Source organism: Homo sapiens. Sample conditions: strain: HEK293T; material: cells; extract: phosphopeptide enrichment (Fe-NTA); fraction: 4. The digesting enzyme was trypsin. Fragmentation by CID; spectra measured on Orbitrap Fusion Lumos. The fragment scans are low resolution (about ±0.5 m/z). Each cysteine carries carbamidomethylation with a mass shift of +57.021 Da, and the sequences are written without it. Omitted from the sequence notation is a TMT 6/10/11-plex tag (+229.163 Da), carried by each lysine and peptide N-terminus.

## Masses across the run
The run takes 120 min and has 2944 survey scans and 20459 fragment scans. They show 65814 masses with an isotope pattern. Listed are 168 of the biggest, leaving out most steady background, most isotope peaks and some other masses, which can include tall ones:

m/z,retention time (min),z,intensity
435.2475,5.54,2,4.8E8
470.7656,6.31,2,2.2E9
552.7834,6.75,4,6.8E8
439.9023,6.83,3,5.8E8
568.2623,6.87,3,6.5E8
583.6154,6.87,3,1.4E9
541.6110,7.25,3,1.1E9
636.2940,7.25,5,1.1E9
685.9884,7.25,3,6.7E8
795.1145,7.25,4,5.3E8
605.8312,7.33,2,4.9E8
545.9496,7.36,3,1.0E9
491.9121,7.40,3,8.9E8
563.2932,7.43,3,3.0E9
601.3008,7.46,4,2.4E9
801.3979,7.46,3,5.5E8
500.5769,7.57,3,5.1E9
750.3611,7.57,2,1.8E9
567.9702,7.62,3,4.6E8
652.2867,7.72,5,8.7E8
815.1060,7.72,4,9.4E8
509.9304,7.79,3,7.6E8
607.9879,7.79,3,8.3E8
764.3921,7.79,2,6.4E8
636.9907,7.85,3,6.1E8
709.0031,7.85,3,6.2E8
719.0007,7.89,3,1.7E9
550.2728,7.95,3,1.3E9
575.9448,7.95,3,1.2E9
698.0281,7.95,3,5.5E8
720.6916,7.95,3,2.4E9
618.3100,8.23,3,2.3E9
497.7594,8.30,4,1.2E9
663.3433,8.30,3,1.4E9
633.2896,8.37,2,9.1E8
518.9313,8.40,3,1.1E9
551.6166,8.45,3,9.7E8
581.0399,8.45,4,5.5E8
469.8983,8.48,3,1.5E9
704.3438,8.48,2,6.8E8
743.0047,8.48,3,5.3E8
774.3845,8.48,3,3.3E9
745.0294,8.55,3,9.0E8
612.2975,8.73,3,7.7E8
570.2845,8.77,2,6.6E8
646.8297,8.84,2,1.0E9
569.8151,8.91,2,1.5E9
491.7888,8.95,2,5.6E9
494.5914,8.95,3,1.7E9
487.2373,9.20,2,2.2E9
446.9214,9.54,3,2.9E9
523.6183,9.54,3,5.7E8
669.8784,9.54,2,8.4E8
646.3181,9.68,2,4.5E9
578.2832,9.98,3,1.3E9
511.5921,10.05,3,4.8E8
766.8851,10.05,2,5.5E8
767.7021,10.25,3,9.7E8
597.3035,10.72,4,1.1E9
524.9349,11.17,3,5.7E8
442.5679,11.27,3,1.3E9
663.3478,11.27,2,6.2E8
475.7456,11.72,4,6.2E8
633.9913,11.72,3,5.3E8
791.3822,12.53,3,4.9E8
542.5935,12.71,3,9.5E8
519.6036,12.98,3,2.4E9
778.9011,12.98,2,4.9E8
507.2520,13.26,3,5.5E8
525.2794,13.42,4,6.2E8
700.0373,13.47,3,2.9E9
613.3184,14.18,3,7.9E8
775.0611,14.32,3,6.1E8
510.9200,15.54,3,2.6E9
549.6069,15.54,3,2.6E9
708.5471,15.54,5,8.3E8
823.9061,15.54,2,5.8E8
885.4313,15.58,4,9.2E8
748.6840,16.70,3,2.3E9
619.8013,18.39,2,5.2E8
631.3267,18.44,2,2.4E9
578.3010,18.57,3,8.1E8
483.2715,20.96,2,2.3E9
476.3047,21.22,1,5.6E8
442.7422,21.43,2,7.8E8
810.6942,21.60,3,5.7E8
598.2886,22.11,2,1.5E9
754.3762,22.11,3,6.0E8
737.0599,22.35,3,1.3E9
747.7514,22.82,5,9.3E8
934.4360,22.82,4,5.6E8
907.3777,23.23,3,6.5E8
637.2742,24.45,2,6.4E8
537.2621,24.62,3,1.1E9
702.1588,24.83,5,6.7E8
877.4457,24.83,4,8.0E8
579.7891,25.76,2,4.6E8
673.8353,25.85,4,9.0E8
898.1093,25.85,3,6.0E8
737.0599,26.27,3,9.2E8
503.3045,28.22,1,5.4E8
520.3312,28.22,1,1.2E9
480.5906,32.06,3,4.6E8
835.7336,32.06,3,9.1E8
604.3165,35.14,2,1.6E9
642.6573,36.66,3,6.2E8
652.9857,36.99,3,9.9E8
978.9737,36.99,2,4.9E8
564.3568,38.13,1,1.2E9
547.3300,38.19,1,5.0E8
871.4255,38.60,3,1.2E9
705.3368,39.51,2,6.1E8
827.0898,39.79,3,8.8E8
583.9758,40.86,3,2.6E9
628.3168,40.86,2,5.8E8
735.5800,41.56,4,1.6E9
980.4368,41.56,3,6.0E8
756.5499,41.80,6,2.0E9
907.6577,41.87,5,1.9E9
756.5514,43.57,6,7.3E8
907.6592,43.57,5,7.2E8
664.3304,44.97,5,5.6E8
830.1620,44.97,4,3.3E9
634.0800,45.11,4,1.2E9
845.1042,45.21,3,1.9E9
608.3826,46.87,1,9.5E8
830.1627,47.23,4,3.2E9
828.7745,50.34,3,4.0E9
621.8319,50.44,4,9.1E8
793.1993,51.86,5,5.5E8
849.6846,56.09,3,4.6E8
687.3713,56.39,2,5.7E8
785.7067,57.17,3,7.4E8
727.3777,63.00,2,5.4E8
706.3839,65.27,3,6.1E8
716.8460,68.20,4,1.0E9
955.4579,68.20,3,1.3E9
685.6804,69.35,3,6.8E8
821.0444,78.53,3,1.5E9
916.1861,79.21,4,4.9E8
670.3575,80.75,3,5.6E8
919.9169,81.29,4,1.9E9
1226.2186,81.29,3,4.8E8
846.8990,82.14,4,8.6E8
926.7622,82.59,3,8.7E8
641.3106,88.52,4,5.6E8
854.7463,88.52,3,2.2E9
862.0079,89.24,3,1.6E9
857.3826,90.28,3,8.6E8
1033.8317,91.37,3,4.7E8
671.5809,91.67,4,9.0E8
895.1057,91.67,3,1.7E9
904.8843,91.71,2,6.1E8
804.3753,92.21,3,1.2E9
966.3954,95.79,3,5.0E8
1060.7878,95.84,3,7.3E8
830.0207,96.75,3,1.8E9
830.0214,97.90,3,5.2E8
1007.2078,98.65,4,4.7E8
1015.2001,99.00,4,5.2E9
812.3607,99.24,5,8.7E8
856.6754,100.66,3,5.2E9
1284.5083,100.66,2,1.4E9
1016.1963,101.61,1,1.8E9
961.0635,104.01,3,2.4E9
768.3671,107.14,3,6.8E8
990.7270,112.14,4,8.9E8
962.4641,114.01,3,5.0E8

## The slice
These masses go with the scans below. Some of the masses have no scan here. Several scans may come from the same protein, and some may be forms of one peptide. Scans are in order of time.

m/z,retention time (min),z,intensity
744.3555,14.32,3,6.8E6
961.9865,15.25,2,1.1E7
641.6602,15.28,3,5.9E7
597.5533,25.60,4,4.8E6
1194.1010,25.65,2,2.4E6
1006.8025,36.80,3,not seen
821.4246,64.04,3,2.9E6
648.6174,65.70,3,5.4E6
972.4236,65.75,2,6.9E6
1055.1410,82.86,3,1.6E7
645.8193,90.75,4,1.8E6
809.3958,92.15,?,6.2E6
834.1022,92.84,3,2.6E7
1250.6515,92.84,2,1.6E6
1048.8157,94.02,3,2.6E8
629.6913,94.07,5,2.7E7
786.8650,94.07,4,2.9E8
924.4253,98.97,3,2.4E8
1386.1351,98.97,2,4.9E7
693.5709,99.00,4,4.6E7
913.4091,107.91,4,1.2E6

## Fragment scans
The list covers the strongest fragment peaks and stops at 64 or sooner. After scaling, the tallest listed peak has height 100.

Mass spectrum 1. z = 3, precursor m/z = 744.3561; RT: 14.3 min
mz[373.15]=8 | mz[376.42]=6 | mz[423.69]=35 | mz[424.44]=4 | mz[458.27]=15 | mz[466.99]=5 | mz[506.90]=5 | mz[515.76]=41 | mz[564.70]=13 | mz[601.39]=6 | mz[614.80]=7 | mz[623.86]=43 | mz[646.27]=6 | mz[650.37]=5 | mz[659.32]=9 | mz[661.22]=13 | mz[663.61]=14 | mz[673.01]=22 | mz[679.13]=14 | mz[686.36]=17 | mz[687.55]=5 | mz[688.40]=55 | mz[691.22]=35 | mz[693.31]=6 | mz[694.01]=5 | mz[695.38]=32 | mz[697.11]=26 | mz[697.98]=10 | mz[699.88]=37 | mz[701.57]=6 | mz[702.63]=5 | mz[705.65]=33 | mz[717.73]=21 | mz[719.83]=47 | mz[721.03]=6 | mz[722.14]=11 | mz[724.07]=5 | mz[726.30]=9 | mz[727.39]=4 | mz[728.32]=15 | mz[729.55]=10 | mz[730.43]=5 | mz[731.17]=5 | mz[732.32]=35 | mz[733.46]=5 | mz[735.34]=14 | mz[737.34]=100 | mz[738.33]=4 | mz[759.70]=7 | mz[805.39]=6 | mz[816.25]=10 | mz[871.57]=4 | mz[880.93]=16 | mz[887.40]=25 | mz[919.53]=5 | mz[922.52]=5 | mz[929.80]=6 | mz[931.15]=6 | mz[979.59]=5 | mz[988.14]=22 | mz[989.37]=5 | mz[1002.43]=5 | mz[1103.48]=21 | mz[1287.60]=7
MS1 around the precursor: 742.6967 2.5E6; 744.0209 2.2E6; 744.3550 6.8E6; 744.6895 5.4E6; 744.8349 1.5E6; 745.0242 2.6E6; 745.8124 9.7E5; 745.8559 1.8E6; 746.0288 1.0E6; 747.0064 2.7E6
Ion assignments: y3+ = 373.15, b4++ = 423.69, b5-H3PO4++ = 458.27, b6-H3PO4++ = 515.76, b6++ = 564.70, b8-H3PO4++ = 623.86, b9-H3PO4++ = 659.32, b8++ = 673.01, y12++ = 693.31, y7+ or b12-H3PO4++ = 816.25, b13-H3PO4++ = 880.93, y8+ = 887.40, y9+ = 1002.43, y10+ = 1103.48, y12-H3PO4+ = 1287.60
Best hit: KGSDS(+79.97)DTDASNLETPR (0.98)

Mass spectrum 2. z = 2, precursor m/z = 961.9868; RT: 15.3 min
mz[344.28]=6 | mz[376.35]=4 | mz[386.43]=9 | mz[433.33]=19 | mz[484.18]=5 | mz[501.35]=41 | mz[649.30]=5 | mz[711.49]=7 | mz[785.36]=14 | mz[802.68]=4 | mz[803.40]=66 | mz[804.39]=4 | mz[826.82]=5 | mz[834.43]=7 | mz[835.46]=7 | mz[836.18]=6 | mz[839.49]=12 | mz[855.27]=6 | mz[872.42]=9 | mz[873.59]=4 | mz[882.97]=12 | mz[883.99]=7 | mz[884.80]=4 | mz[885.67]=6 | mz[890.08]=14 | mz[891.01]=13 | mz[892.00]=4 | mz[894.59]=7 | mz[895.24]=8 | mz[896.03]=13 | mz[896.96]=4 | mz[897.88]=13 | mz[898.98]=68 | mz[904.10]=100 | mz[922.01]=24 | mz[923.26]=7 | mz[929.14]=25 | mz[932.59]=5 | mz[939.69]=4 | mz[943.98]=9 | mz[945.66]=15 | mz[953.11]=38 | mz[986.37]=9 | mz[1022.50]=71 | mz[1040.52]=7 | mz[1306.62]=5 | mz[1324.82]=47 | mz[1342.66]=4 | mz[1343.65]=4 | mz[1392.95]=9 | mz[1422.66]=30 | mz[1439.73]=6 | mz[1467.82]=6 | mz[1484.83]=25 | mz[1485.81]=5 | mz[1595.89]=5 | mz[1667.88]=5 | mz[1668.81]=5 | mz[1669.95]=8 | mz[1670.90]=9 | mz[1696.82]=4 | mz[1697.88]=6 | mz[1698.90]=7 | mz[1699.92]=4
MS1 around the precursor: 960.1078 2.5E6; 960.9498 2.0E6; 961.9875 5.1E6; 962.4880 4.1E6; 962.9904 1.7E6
Ion assignments: y1+ = 376.35, b1+ = 386.43, y2+ = 433.33, b2-NH3+ = 484.18, b2+ = 501.35, y4+ = 649.30, b4+ = 711.49, y6-H2O+ = 785.36, y6+ = 803.40, y6+ isotope = 804.39, b5+ = 839.49, y7-H3PO4+ = 872.42, y7-H3PO4+ isotope = 873.59, parent-H2O++ = 953.11, y8-H3PO4+ = 986.37, b7-H3PO4+ = 1022.50, y11-H3PO4+ = 1324.82, y11+ = 1422.66, y12-H3PO4+ = 1439.73
Best hit: RDPLQNS(+79.97)PGSEGK (0.95)

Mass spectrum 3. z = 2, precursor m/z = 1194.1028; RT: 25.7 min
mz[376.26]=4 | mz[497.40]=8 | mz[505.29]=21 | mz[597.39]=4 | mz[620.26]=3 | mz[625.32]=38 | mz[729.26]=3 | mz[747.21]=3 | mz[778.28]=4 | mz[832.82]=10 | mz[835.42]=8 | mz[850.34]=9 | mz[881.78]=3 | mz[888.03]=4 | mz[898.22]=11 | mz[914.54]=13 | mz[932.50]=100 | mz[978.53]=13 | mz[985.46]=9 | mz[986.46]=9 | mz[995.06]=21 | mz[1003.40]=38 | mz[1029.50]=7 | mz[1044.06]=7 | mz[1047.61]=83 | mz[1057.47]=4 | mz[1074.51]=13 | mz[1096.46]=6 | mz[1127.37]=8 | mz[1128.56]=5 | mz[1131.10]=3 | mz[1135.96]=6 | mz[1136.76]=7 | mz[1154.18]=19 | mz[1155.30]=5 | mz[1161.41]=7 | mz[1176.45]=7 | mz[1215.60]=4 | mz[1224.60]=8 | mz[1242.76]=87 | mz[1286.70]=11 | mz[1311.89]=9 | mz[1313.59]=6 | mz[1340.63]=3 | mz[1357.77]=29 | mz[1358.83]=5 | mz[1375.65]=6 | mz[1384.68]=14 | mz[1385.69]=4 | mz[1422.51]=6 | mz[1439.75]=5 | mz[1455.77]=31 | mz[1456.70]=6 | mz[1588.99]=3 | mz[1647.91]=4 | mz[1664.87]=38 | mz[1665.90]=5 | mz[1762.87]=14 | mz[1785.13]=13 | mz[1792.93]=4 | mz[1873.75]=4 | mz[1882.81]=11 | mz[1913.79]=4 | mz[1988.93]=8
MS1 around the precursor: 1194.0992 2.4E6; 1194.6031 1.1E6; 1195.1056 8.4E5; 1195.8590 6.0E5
Ion assignments: y1+ = 376.26, b3+ = 497.40, y2+ = 505.29, a4+ = 597.39, y3+ = 620.26, b4+ = 625.32, y5+ = 778.28, y6+ = 835.42, b6+ = 850.34, y7-H2O+ = 914.54, y7+ = 932.50, b7+ = 978.53, y8-H2O+ = 985.46, y8-NH3+ or y17-H2O++ = 986.46, y18-H3PO4++ = 995.06, y8+ = 1003.40, y18++ = 1044.06, b8-H3PO4+ = 1047.61, y9-NH3+ = 1057.47, y9+ = 1074.51, b8-H2O+ or y10-H2O+ = 1127.37, b10-H3PO4+ = 1215.60, b9-H2O+ or y11-H2O+ = 1224.60, y11+ = 1242.76, b11-H3PO4+ = 1286.70, y12-H3PO4+ = 1311.89, b10+ = 1313.59, b12-H3PO4+ = 1357.77, b12-H3PO4+ isotope = 1358.83, b11+ = 1384.68, b11+ isotope = 1385.69, y13-H3PO4+ = 1439.75, b12+ = 1455.77, b12+ isotope = 1456.70, y14-H2O+ = 1647.91, y15-H3PO4+ = 1664.87, y15+ = 1762.87, b17-H3PO4+ = 1785.13, y16-H3PO4+ = 1792.93, y16-NH3+ = 1873.75, b17+ = 1882.81, b18-H3PO4+ = 1913.79, y18-H3PO4+ = 1988.93
Best hit: APVQPQQS(+79.97)PAAAPGGTDEK (0.99)

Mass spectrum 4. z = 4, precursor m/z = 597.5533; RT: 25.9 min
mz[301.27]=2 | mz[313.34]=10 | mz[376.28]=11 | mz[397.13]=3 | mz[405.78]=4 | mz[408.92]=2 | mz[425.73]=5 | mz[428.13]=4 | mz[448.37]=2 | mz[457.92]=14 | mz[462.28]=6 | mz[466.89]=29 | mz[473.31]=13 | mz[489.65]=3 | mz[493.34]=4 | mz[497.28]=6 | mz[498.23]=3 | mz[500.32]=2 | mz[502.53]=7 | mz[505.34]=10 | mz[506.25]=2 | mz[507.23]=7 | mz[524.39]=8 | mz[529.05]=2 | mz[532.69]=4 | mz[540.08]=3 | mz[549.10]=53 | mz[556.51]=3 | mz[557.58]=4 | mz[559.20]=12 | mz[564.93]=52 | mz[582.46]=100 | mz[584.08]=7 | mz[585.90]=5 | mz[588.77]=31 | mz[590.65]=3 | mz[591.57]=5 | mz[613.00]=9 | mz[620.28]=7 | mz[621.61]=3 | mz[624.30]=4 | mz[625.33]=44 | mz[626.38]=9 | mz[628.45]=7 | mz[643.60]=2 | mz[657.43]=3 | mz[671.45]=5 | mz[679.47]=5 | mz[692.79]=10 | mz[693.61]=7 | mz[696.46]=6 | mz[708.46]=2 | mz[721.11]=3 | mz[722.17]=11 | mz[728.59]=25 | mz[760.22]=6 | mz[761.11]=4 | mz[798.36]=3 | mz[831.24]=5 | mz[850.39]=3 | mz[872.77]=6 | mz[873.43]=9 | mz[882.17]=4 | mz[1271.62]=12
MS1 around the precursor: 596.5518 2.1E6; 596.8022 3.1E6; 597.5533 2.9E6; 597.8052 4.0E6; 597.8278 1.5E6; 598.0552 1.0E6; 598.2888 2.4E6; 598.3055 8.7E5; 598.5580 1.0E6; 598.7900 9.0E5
The same neutral mass as scan 3, in a different charge state and at about the same time. The peaks in common include that scan's b3+, b4+, b6+, y1+, y2+ and y3+.
Ion assignments: b1+ = 301.27, b4++ = 313.34, y1+ = 376.28, y7++ = 466.89, b3+ = 497.28, y2+ = 505.34, y2+ isotope = 506.25, b8-H3PO4++ = 524.39, b9-H2O++ or y11-H2O++ = 613.00, y3+ = 620.28, b4+ = 625.33, b4+ isotope = 626.38, b10++ = 657.43, b12-H3PO4++ = 679.47, b11++ = 692.79, b5+ = 722.17, b12++ = 728.59, b6+ = 850.39, y15++ = 882.17
Best hit: APVQPQQS(+79.97)PAAAPGGTDEK (0.99)

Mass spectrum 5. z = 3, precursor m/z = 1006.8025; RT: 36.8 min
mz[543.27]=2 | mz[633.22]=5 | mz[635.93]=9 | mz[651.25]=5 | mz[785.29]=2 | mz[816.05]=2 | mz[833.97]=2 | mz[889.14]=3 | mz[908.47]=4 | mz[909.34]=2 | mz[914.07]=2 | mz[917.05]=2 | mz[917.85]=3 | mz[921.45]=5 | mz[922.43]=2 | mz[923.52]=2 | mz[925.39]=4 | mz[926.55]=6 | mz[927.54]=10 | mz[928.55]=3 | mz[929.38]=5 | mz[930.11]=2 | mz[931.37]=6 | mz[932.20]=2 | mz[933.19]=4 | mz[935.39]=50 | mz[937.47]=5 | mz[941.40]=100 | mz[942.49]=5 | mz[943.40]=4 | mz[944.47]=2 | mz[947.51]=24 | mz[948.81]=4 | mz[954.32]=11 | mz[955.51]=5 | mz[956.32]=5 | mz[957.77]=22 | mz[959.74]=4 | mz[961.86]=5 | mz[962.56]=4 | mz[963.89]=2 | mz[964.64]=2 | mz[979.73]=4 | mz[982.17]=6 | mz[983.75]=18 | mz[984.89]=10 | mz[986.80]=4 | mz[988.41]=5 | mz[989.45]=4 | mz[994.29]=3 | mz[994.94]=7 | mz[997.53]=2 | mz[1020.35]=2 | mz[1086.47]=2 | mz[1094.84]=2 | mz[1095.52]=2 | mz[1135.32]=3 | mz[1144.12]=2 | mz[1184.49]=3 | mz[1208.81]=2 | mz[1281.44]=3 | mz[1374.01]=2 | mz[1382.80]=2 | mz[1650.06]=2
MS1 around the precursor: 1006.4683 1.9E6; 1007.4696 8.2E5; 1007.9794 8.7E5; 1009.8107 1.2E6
Ion assignments: b3+ = 543.27, y5-H2O+ = 633.22, y11++ = 635.93, y5+ = 651.25, y16++ = 935.39, b8-H3PO4+ = 954.32, b8-H3PO4+ isotope = 955.51, y17++ = 983.75, b20-H3PO4++ = 1135.32, y23++ = 1281.44
Best hit: IISPGSS(+79.97)TPSSTRS(+79.97)PPPGRDESYPR isolated at M+1 (0.10) or IISPGS(+79.97)STPSSTRS(+79.97)PPPGRDESYPR isolated at M+1 (0.05) or IISPGSST(+79.97)PSSTRS(+79.97)PPPGRDESYPR isolated at M+1 (0.05) or IIS(+79.97)PGSSTPSSTRS(+79.97)PPPGRDESYPR isolated at M+1 (0.05)
The peaks do not settle the modification site.

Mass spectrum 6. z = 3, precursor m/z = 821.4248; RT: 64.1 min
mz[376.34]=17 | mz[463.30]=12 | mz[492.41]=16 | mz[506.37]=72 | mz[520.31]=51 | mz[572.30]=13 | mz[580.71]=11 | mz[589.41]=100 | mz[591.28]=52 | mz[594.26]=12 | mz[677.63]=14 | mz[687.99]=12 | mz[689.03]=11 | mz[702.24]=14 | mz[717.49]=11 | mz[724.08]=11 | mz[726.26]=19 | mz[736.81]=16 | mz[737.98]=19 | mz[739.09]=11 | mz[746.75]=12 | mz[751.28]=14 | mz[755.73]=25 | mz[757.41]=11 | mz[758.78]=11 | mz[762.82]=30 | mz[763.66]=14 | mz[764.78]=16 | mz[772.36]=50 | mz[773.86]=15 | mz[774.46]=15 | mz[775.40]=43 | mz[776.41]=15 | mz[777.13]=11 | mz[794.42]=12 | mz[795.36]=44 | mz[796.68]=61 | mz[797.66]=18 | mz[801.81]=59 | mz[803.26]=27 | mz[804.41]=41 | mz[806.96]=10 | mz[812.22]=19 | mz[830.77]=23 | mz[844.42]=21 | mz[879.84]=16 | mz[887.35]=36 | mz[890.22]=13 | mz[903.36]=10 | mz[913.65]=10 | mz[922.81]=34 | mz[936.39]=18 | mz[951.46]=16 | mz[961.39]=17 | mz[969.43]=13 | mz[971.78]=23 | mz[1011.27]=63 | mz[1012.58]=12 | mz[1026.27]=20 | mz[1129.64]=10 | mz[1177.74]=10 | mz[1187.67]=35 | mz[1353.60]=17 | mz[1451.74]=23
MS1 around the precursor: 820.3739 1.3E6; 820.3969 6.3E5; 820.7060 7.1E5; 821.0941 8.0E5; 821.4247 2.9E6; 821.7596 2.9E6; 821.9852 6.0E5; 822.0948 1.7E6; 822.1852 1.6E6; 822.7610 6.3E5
Ion assignments: y1+ = 376.34, y2+ = 463.30, b7++ = 506.37, y3+ = 520.31, b3+ = 572.30, b9-H3PO4++ = 589.41, y4+ = 591.28, y10++ = 594.26, b11-H3PO4++ = 702.24, y12++ = 726.26, b12-H3PO4++ = 737.98, b11++ = 751.28, y6-H2O+ = 757.41, y6+ = 775.40, y6+ isotope = 776.41, b13-H3PO4++ = 795.36, b13++ = 844.42, b14++ = 879.84, b15-H3PO4++ = 887.35, y7+ = 890.22, b16-H3PO4++ = 922.81, b15++ = 936.39, b17-H3PO4++ = 951.46, y8+ = 961.39, b16++ = 971.78, y10+ = 1187.67, y12-H3PO4+ = 1353.60, y12+ = 1451.74
Best hit: DRAPQTLPS(+79.97)PEADALAGSK (0.99)

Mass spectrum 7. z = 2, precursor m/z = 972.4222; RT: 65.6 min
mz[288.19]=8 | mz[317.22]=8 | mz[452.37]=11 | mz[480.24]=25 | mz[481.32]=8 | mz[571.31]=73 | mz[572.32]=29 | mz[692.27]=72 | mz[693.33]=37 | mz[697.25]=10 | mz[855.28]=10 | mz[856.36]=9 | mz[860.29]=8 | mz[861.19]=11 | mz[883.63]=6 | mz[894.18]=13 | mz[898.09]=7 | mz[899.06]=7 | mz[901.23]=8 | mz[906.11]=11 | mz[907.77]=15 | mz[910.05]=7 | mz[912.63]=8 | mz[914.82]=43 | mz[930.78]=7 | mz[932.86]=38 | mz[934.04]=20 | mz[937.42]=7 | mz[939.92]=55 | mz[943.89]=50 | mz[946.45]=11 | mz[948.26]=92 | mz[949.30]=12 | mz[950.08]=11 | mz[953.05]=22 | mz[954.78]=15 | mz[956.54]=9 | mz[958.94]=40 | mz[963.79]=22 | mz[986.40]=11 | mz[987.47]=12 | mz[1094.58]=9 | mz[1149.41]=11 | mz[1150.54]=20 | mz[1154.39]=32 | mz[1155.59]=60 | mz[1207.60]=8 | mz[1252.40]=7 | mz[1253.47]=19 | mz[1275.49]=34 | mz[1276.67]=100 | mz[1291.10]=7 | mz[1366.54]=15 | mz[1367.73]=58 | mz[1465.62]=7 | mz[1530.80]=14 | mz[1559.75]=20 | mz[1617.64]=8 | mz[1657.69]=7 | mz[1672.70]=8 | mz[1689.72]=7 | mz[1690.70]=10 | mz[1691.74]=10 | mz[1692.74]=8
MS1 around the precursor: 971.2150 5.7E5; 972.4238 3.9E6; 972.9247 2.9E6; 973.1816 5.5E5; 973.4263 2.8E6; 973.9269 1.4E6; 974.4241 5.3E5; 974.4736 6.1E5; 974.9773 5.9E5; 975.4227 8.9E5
Ion assignments: y2+ = 288.19, b1+ = 317.22, a2+ = 452.37, b2+ = 480.24, b2+ isotope = 481.32, y5+ = 571.31, y5+ isotope = 572.32, b4+ = 692.27, b4+ isotope = 693.33, y7-H3PO4+ = 697.25, b5+ = 855.28, y8-H3PO4+ = 860.29, b6+ = 986.40, b7+ = 1149.41, y10-H3PO4+ = 1154.39, y10+ = 1252.40, b9-H3PO4+ = 1275.49, y12-H3PO4+ = 1366.54, y11+ = 1367.73
Best hit: SYPDYMYGS(+79.97)PGELR (0.99)

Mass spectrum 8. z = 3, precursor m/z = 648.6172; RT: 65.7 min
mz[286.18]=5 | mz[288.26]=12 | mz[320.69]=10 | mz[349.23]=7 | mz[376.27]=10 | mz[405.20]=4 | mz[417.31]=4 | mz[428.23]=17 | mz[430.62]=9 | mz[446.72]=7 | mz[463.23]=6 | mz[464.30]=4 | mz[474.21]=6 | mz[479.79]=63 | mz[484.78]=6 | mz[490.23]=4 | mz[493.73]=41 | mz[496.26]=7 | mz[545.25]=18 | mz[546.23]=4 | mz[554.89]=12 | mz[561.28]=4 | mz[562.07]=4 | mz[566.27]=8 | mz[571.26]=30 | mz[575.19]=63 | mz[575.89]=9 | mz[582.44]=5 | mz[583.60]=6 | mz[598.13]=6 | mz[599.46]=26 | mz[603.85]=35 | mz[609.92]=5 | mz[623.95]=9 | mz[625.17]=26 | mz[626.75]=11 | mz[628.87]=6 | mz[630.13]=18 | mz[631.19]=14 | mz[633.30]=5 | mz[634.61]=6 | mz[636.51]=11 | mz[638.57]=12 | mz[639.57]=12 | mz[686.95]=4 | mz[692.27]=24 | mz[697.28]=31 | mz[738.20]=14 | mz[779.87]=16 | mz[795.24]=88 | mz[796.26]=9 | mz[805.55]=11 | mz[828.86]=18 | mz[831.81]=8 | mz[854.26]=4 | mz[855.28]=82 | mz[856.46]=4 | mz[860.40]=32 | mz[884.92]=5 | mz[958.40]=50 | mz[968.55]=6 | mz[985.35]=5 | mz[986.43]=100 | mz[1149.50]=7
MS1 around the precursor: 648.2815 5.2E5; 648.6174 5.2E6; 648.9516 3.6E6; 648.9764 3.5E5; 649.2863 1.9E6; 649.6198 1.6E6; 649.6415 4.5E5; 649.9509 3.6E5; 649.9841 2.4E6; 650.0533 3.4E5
Same neutral mass as scan 7, at another charge and at about the same time. Shared peaks include that scan's b4+, b5+, b6+, b7+, y2+ and y5+.
Ion assignments: y5++ = 286.18, y2+ = 288.26, y6-H3PO4++ = 320.69, y7-H3PO4++ = 349.23, y3+ = 417.31, b5++ = 428.23, y8-H3PO4++ = 430.62, y4+ = 474.21, y8++ = 479.79, b6++ = 493.73, y9-H3PO4++ = 496.26, y9++ = 545.25, b7-H2O++ = 566.27, y5+ = 571.26, b7++ = 575.19, b8++ = 603.85, y10++ = 626.75, b9-H3PO4++ = 638.57, b10-H3PO4++ = 686.95, b4+ = 692.27, y6+ = 738.20, b12-H3PO4++ = 779.87, y7+ = 795.24, y7+ isotope = 796.26, b12++ = 828.86, b5+ = 855.28, b5+ isotope = 856.46, y8+ = 958.40, b6+ = 986.43, b7+ = 1149.50
Best hit: SYPDYMYGS(+79.97)PGELR (0.99)

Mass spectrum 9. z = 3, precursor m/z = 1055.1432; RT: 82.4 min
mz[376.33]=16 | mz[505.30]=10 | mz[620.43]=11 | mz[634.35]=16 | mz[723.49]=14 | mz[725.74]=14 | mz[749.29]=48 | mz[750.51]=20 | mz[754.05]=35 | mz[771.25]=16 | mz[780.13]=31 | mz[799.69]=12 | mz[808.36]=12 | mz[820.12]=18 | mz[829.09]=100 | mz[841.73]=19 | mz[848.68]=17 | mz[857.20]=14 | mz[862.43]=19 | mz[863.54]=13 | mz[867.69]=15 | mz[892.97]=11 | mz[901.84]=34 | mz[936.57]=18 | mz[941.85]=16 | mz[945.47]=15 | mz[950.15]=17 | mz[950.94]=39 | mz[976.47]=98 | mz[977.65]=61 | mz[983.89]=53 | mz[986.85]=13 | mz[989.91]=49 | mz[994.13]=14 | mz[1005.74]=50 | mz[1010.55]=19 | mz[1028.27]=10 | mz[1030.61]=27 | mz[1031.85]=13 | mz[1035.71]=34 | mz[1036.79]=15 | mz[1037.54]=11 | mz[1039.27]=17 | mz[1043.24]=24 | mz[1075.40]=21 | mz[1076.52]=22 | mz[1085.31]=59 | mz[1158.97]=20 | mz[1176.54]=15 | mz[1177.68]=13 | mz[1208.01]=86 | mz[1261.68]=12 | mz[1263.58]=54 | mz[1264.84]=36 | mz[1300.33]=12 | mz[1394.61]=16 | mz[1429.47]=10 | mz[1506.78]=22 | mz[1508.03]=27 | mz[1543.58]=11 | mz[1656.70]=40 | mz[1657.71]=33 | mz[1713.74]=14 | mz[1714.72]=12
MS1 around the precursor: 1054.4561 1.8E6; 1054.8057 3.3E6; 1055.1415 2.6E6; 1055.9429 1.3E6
Ion assignments: y1+ = 376.33, b4+ = 749.29, y13++ = 799.69, y21+++ = 848.68, b15-H3PO4++ = 941.85, y7+ = 1010.55, y20-H3PO4++ = 1158.97, b19-H3PO4++ = 1176.54, y20++ = 1208.01, b23++ = 1394.61
Best hit: MEMQDLTS(+79.97)PHSRLSGSSES(+79.97)PSGPK (0.40) or MEMQDLTSPHSRLSGSSES(+79.97)PS(+79.97)GPK (0.10) or MEMQDLTS(+79.97)PHS(+79.97)RLSGSSESPSGPK (0.05) or MEMQDLTSPHSRLSGSS(+79.97)ES(+79.97)PSGPK (0.05)
The peaks do not settle the modification site.

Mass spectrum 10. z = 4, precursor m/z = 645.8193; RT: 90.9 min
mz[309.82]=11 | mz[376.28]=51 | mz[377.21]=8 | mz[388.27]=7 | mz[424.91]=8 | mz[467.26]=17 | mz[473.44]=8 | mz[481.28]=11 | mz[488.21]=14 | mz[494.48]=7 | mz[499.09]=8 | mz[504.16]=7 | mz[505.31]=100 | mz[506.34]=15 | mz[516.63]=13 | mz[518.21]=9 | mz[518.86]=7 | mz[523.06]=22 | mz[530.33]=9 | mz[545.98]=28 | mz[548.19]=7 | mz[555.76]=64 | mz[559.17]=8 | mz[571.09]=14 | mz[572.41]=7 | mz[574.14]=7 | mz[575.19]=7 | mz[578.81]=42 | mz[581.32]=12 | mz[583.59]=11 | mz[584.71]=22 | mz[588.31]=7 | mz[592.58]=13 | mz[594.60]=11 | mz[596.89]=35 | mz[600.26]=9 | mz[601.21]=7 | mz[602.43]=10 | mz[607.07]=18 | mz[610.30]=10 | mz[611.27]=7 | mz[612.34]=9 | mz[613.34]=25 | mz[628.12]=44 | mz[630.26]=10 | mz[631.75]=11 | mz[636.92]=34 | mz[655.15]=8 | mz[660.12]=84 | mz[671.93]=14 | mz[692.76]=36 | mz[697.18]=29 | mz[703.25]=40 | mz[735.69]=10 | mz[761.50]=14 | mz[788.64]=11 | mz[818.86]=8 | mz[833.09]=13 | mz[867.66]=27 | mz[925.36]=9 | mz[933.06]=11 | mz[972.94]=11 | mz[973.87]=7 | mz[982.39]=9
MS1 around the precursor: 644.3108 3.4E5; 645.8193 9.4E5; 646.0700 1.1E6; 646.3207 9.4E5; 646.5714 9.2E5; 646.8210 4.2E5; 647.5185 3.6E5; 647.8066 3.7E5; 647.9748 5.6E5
Ion assignments: y3++ = 309.82, y1+ = 376.28, y1+ isotope = 377.21, b2+ = 488.21, y2+ = 505.31, y2+ isotope = 506.34, y8++ = 571.09, b9-H3PO4++ = 581.32, b9++ = 630.26, b10-H3PO4++ = 671.93, y10++ = 697.18, y11++ = 761.50, b13-H3PO4++ = 833.09, b14++ = 925.36, b15-H3PO4++ = 933.06, b15-H2O++ = 972.94
Best hit: EEPPS(+79.97)PIEAT(+79.97)PPQSLLEK (0.85) or EEPPS(+79.97)PIEATPPQS(+79.97)LLEK (0.10)
The peaks do not settle the modification site.

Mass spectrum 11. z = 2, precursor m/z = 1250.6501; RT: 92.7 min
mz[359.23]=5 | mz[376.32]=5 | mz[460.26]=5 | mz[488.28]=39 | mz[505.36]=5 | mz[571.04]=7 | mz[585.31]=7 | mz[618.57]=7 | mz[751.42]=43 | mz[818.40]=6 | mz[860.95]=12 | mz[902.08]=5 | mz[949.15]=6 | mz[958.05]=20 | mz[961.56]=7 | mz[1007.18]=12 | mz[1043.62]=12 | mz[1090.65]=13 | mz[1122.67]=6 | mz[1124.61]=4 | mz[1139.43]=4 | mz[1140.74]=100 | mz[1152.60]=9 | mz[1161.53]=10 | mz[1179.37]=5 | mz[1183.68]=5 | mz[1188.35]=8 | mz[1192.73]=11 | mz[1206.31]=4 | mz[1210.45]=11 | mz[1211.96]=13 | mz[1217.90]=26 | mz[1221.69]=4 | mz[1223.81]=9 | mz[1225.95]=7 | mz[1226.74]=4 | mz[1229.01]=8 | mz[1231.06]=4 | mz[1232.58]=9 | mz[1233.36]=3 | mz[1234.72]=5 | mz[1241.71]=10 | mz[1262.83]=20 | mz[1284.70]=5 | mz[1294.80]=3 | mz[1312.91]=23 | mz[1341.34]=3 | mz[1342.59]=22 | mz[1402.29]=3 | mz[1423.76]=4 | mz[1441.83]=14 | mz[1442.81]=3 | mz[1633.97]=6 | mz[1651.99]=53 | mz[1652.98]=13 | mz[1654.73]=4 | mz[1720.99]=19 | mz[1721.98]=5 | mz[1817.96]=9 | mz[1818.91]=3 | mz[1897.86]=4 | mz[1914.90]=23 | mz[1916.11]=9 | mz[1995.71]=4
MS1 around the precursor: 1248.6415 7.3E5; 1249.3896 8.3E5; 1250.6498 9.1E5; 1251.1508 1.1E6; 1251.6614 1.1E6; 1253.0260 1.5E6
Compared with scan 10, the neutral mass is about 79.96 Da lighter. Recurring here: that scan's b2+, y1+ and y2+.
Ion assignments: y1+ = 376.32, a2+ = 460.26, b2+ = 488.28, y2+ = 505.36, b3+ = 585.31, y3+ = 618.57, b5-H3PO4+ = 751.42, y14-H3PO4++ = 860.95, y16-H3PO4++ = 958.05, b7-H3PO4+ = 961.56, y16++ = 1007.18, y7+ = 1043.62, b8-H3PO4+ = 1090.65, y8-H2O+ = 1122.67, y8+ = 1140.74, b9-H3PO4+ = 1161.53, y9-H2O+ = 1223.81, y10-H2O+ = 1294.80, y10+ = 1312.91, b10-H2O+ = 1342.59, y11-H2O+ = 1423.76, y11+ = 1441.83, y11+ isotope = 1442.81, y13-H2O+ = 1633.97, y13+ = 1651.99, y13+ isotope = 1652.98, a13+ = 1654.73, y14-H3PO4+ = 1720.99, y14-H3PO4+ isotope = 1721.98, y15-H3PO4+ = 1817.96
Best hit: EEPPS(+79.97)PIEATPPQSLLEK (0.99)

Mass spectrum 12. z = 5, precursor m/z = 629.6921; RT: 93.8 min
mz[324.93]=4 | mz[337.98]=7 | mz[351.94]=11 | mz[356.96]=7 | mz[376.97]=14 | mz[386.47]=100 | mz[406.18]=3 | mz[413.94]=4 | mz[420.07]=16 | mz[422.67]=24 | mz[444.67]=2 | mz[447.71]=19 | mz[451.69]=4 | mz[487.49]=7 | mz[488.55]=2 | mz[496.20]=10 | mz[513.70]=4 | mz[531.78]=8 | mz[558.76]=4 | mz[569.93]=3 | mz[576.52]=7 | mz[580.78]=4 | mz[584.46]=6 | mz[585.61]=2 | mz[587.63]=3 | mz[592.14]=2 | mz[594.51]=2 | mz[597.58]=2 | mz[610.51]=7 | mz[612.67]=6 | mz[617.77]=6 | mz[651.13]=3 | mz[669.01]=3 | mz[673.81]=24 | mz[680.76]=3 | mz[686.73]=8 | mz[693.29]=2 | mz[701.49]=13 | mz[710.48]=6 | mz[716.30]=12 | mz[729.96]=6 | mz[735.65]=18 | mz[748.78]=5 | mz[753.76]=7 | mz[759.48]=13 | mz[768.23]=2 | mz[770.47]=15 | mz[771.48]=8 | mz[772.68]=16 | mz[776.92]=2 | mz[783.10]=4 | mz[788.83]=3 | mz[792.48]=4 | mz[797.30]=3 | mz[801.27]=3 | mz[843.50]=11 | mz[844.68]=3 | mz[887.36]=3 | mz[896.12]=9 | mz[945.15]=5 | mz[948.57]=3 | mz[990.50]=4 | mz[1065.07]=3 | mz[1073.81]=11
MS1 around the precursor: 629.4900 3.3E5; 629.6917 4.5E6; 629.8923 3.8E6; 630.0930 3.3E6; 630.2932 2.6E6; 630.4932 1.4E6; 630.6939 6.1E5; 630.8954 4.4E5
Ion assignments: b7++ = 422.67, y2+ = 447.71, b8++ = 496.20, y3+ = 576.52, y4+ = 673.81, b5+ = 701.49, y5+ = 770.47, y5+ isotope = 771.48, b6+ = 772.68, b7+ = 843.50, b7+ isotope = 844.68, b15-H3PO4++ = 896.12, b18-H3PO4++ = 1073.81
Best hit: TLSVAAAFNEDEDS(+79.97)EPEEMPPEAK (0.99)

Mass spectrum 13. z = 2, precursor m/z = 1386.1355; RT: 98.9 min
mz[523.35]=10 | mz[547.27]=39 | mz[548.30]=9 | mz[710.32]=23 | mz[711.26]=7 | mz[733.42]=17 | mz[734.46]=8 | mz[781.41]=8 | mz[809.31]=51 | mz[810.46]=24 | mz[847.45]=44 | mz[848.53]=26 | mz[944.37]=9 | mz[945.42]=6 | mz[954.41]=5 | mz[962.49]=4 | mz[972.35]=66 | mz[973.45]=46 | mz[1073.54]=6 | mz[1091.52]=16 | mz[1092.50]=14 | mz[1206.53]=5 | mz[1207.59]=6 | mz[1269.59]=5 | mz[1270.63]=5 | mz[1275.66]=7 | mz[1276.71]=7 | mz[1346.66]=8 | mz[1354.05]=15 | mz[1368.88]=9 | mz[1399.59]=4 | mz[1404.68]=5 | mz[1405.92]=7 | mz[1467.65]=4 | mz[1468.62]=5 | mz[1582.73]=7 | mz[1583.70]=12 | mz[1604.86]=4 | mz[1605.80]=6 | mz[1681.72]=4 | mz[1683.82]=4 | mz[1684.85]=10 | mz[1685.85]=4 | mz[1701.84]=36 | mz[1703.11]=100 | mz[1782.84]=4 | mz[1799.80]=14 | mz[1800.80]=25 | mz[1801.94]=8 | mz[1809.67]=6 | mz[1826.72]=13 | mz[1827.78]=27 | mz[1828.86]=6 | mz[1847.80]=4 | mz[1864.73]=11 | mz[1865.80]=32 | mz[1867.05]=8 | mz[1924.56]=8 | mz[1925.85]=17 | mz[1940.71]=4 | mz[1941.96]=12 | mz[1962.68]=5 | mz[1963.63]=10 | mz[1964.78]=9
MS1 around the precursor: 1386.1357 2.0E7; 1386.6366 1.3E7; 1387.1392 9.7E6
Ion assignments: y2+ = 523.35, b3+ = 547.27, b3+ isotope = 548.30, b4+ = 710.32, b4+ isotope = 711.26, y4+ = 733.42, y4+ isotope = 734.46, a5+ = 781.41, b5+ = 809.31, b5+ isotope = 810.46, y5+ = 847.45, y5+ isotope = 848.53, a6+ = 944.37, b6-H2O+ = 954.41, y6+ = 962.49, b6+ = 972.35, b6+ isotope = 973.45, y7-H2O+ = 1073.54, y7+ = 1091.52, y7+ isotope = 1092.50, y8+ = 1206.53, b9+ = 1269.59, b9+ isotope = 1270.63, y9-H3PO4+ = 1275.66, y10-H3PO4+ = 1404.68, b11-H3PO4+ = 1467.65, b12-H3PO4+ = 1582.73, y12-H3PO4+ = 1604.86, y13-H3PO4+ = 1701.84, y13-NH3+ = 1782.84, y13+ = 1799.80, b13+ = 1809.67, b14-H3PO4+ = 1826.72, y14-H3PO4+ = 1864.73, b15-H3PO4+ = 1940.71
Best hit: DSDYVYPSLES(+79.97)DEDNPIFK (0.95)

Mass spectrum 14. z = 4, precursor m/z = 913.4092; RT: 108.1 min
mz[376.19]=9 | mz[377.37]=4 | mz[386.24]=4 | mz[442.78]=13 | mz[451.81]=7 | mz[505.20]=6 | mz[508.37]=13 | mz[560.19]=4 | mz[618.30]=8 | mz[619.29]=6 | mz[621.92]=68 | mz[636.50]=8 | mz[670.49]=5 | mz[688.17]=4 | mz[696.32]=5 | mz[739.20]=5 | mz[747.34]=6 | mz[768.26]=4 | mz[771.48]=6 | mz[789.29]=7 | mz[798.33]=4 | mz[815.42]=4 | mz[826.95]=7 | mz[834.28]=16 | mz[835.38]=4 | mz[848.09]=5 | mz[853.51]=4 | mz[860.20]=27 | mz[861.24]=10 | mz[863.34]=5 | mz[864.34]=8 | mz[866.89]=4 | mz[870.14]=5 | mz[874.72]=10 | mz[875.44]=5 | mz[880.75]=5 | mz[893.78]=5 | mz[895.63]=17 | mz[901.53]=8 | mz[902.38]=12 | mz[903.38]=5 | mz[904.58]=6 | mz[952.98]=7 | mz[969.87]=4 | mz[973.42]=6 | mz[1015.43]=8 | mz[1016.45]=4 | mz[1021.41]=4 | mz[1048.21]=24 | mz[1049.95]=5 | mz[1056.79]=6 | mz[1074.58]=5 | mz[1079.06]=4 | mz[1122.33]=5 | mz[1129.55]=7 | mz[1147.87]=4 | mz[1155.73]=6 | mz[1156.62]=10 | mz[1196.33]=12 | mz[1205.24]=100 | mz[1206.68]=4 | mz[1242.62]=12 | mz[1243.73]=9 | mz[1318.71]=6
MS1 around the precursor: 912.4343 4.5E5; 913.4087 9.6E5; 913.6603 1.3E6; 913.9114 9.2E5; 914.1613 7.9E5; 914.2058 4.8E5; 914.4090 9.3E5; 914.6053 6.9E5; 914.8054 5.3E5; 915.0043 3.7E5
Ion assignments: y3+ = 376.19, y4+ = 505.20, b7++ = 508.37, b3+ = 560.19, y5+ = 618.30, b9++ = 621.92, b4+ = 688.17, y6+ = 747.34, b5+ = 789.29, y7+ = 834.28, y7+ isotope = 835.38, b6+ = 902.38, b6+ isotope = 903.38, b7+ = 1015.43, b7+ isotope = 1016.45, b8+ = 1129.55, y19++ = 1156.62, y20++ = 1205.24, b9+ = 1242.62, b9+ isotope = 1243.73, y22++ = 1318.71
Best hit: DSQQTLINIPSLNDS(+79.97)DS(+79.97)EIEDISEIESNR (0.30) or DSQQTLINIPS(+79.97)LNDSDS(+79.97)EIEDISEIESNR (0.25) or DSQQTLINIPS(+79.97)LNDS(+79.97)DSEIEDISEIESNR (0.25) or DSQQTLINIPSLNDSDS(+79.97)EIEDIS(+79.97)EIESNR (0.05)
The peaks do not settle the modification site.

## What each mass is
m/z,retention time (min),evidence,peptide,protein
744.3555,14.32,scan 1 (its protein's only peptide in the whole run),KGSDS(+79.97)DTDASNLETPR,SP9 (rests on one peptide)
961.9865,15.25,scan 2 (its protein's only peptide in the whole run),RDPLQNS(+79.97)PGSEGK,JADE1 (rests on one peptide)
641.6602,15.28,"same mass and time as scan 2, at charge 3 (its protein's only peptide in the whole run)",RDPLQNS(+79.97)PGSEGK,JADE1 (rests on one peptide)
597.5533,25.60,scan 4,APVQPQQS(+79.97)PAAAPGGTDEK,PSMD2
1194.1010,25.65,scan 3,APVQPQQS(+79.97)PAAAPGGTDEK,PSMD2
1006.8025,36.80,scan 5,IISPGSS(+79.97)TPSSTRS(+79.97)PPPGRDESYPR isolated at M+1 (only a guess),"RPRD2, if the peptide is right"
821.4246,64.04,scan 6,DRAPQTLPS(+79.97)PEADALAGSK,HOXC9
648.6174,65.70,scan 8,SYPDYMYGS(+79.97)PGELR,HOXC9
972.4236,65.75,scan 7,SYPDYMYGS(+79.97)PGELR,HOXC9
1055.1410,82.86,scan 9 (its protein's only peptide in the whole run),MEMQDLTS(+79.97)PHSRLSGSSES(+79.97)PSGPK (only a guess),"EYA1, if the peptide is right (rests on one peptide)"
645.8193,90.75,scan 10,EEPPS(+79.97)PIEAT(+79.97)PPQSLLEK (site uncertain),PHF2
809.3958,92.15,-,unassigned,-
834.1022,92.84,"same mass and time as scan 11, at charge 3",EEPPS(+79.97)PIEATPPQSLLEK,PHF2
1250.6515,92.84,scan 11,EEPPS(+79.97)PIEATPPQSLLEK,PHF2
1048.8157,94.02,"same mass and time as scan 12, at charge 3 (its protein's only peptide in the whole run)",TLSVAAAFNEDEDS(+79.97)EPEEMPPEAK,PCNP (rests on one peptide)
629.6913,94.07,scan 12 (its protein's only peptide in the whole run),TLSVAAAFNEDEDS(+79.97)EPEEMPPEAK,PCNP (rests on one peptide)
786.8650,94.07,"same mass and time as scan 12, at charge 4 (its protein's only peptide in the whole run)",TLSVAAAFNEDEDS(+79.97)EPEEMPPEAK,PCNP (rests on one peptide)
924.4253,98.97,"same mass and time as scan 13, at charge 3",DSDYVYPSLES(+79.97)DEDNPIFK,PHF2
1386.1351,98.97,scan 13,DSDYVYPSLES(+79.97)DEDNPIFK,PHF2
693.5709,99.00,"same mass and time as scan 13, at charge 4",DSDYVYPSLES(+79.97)DEDNPIFK,PHF2
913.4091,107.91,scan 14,DSQQTLINIPSLNDS(+79.97)DS(+79.97)EIEDISEIESNR (site uncertain),TJP2

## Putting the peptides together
- Scans 6, 7 and 8: 2 peptides of Homeobox protein Hox-C9 (HOXC9, P31274). These scans cover residues 137-169 of its 260 residues.
- Scans 10, 11 and 13: 2 peptides of Lysine-specific demethylase PHF2 (PHF2, O75151). These scans cover residues 470-487 and 872-890 of its 1096 residues.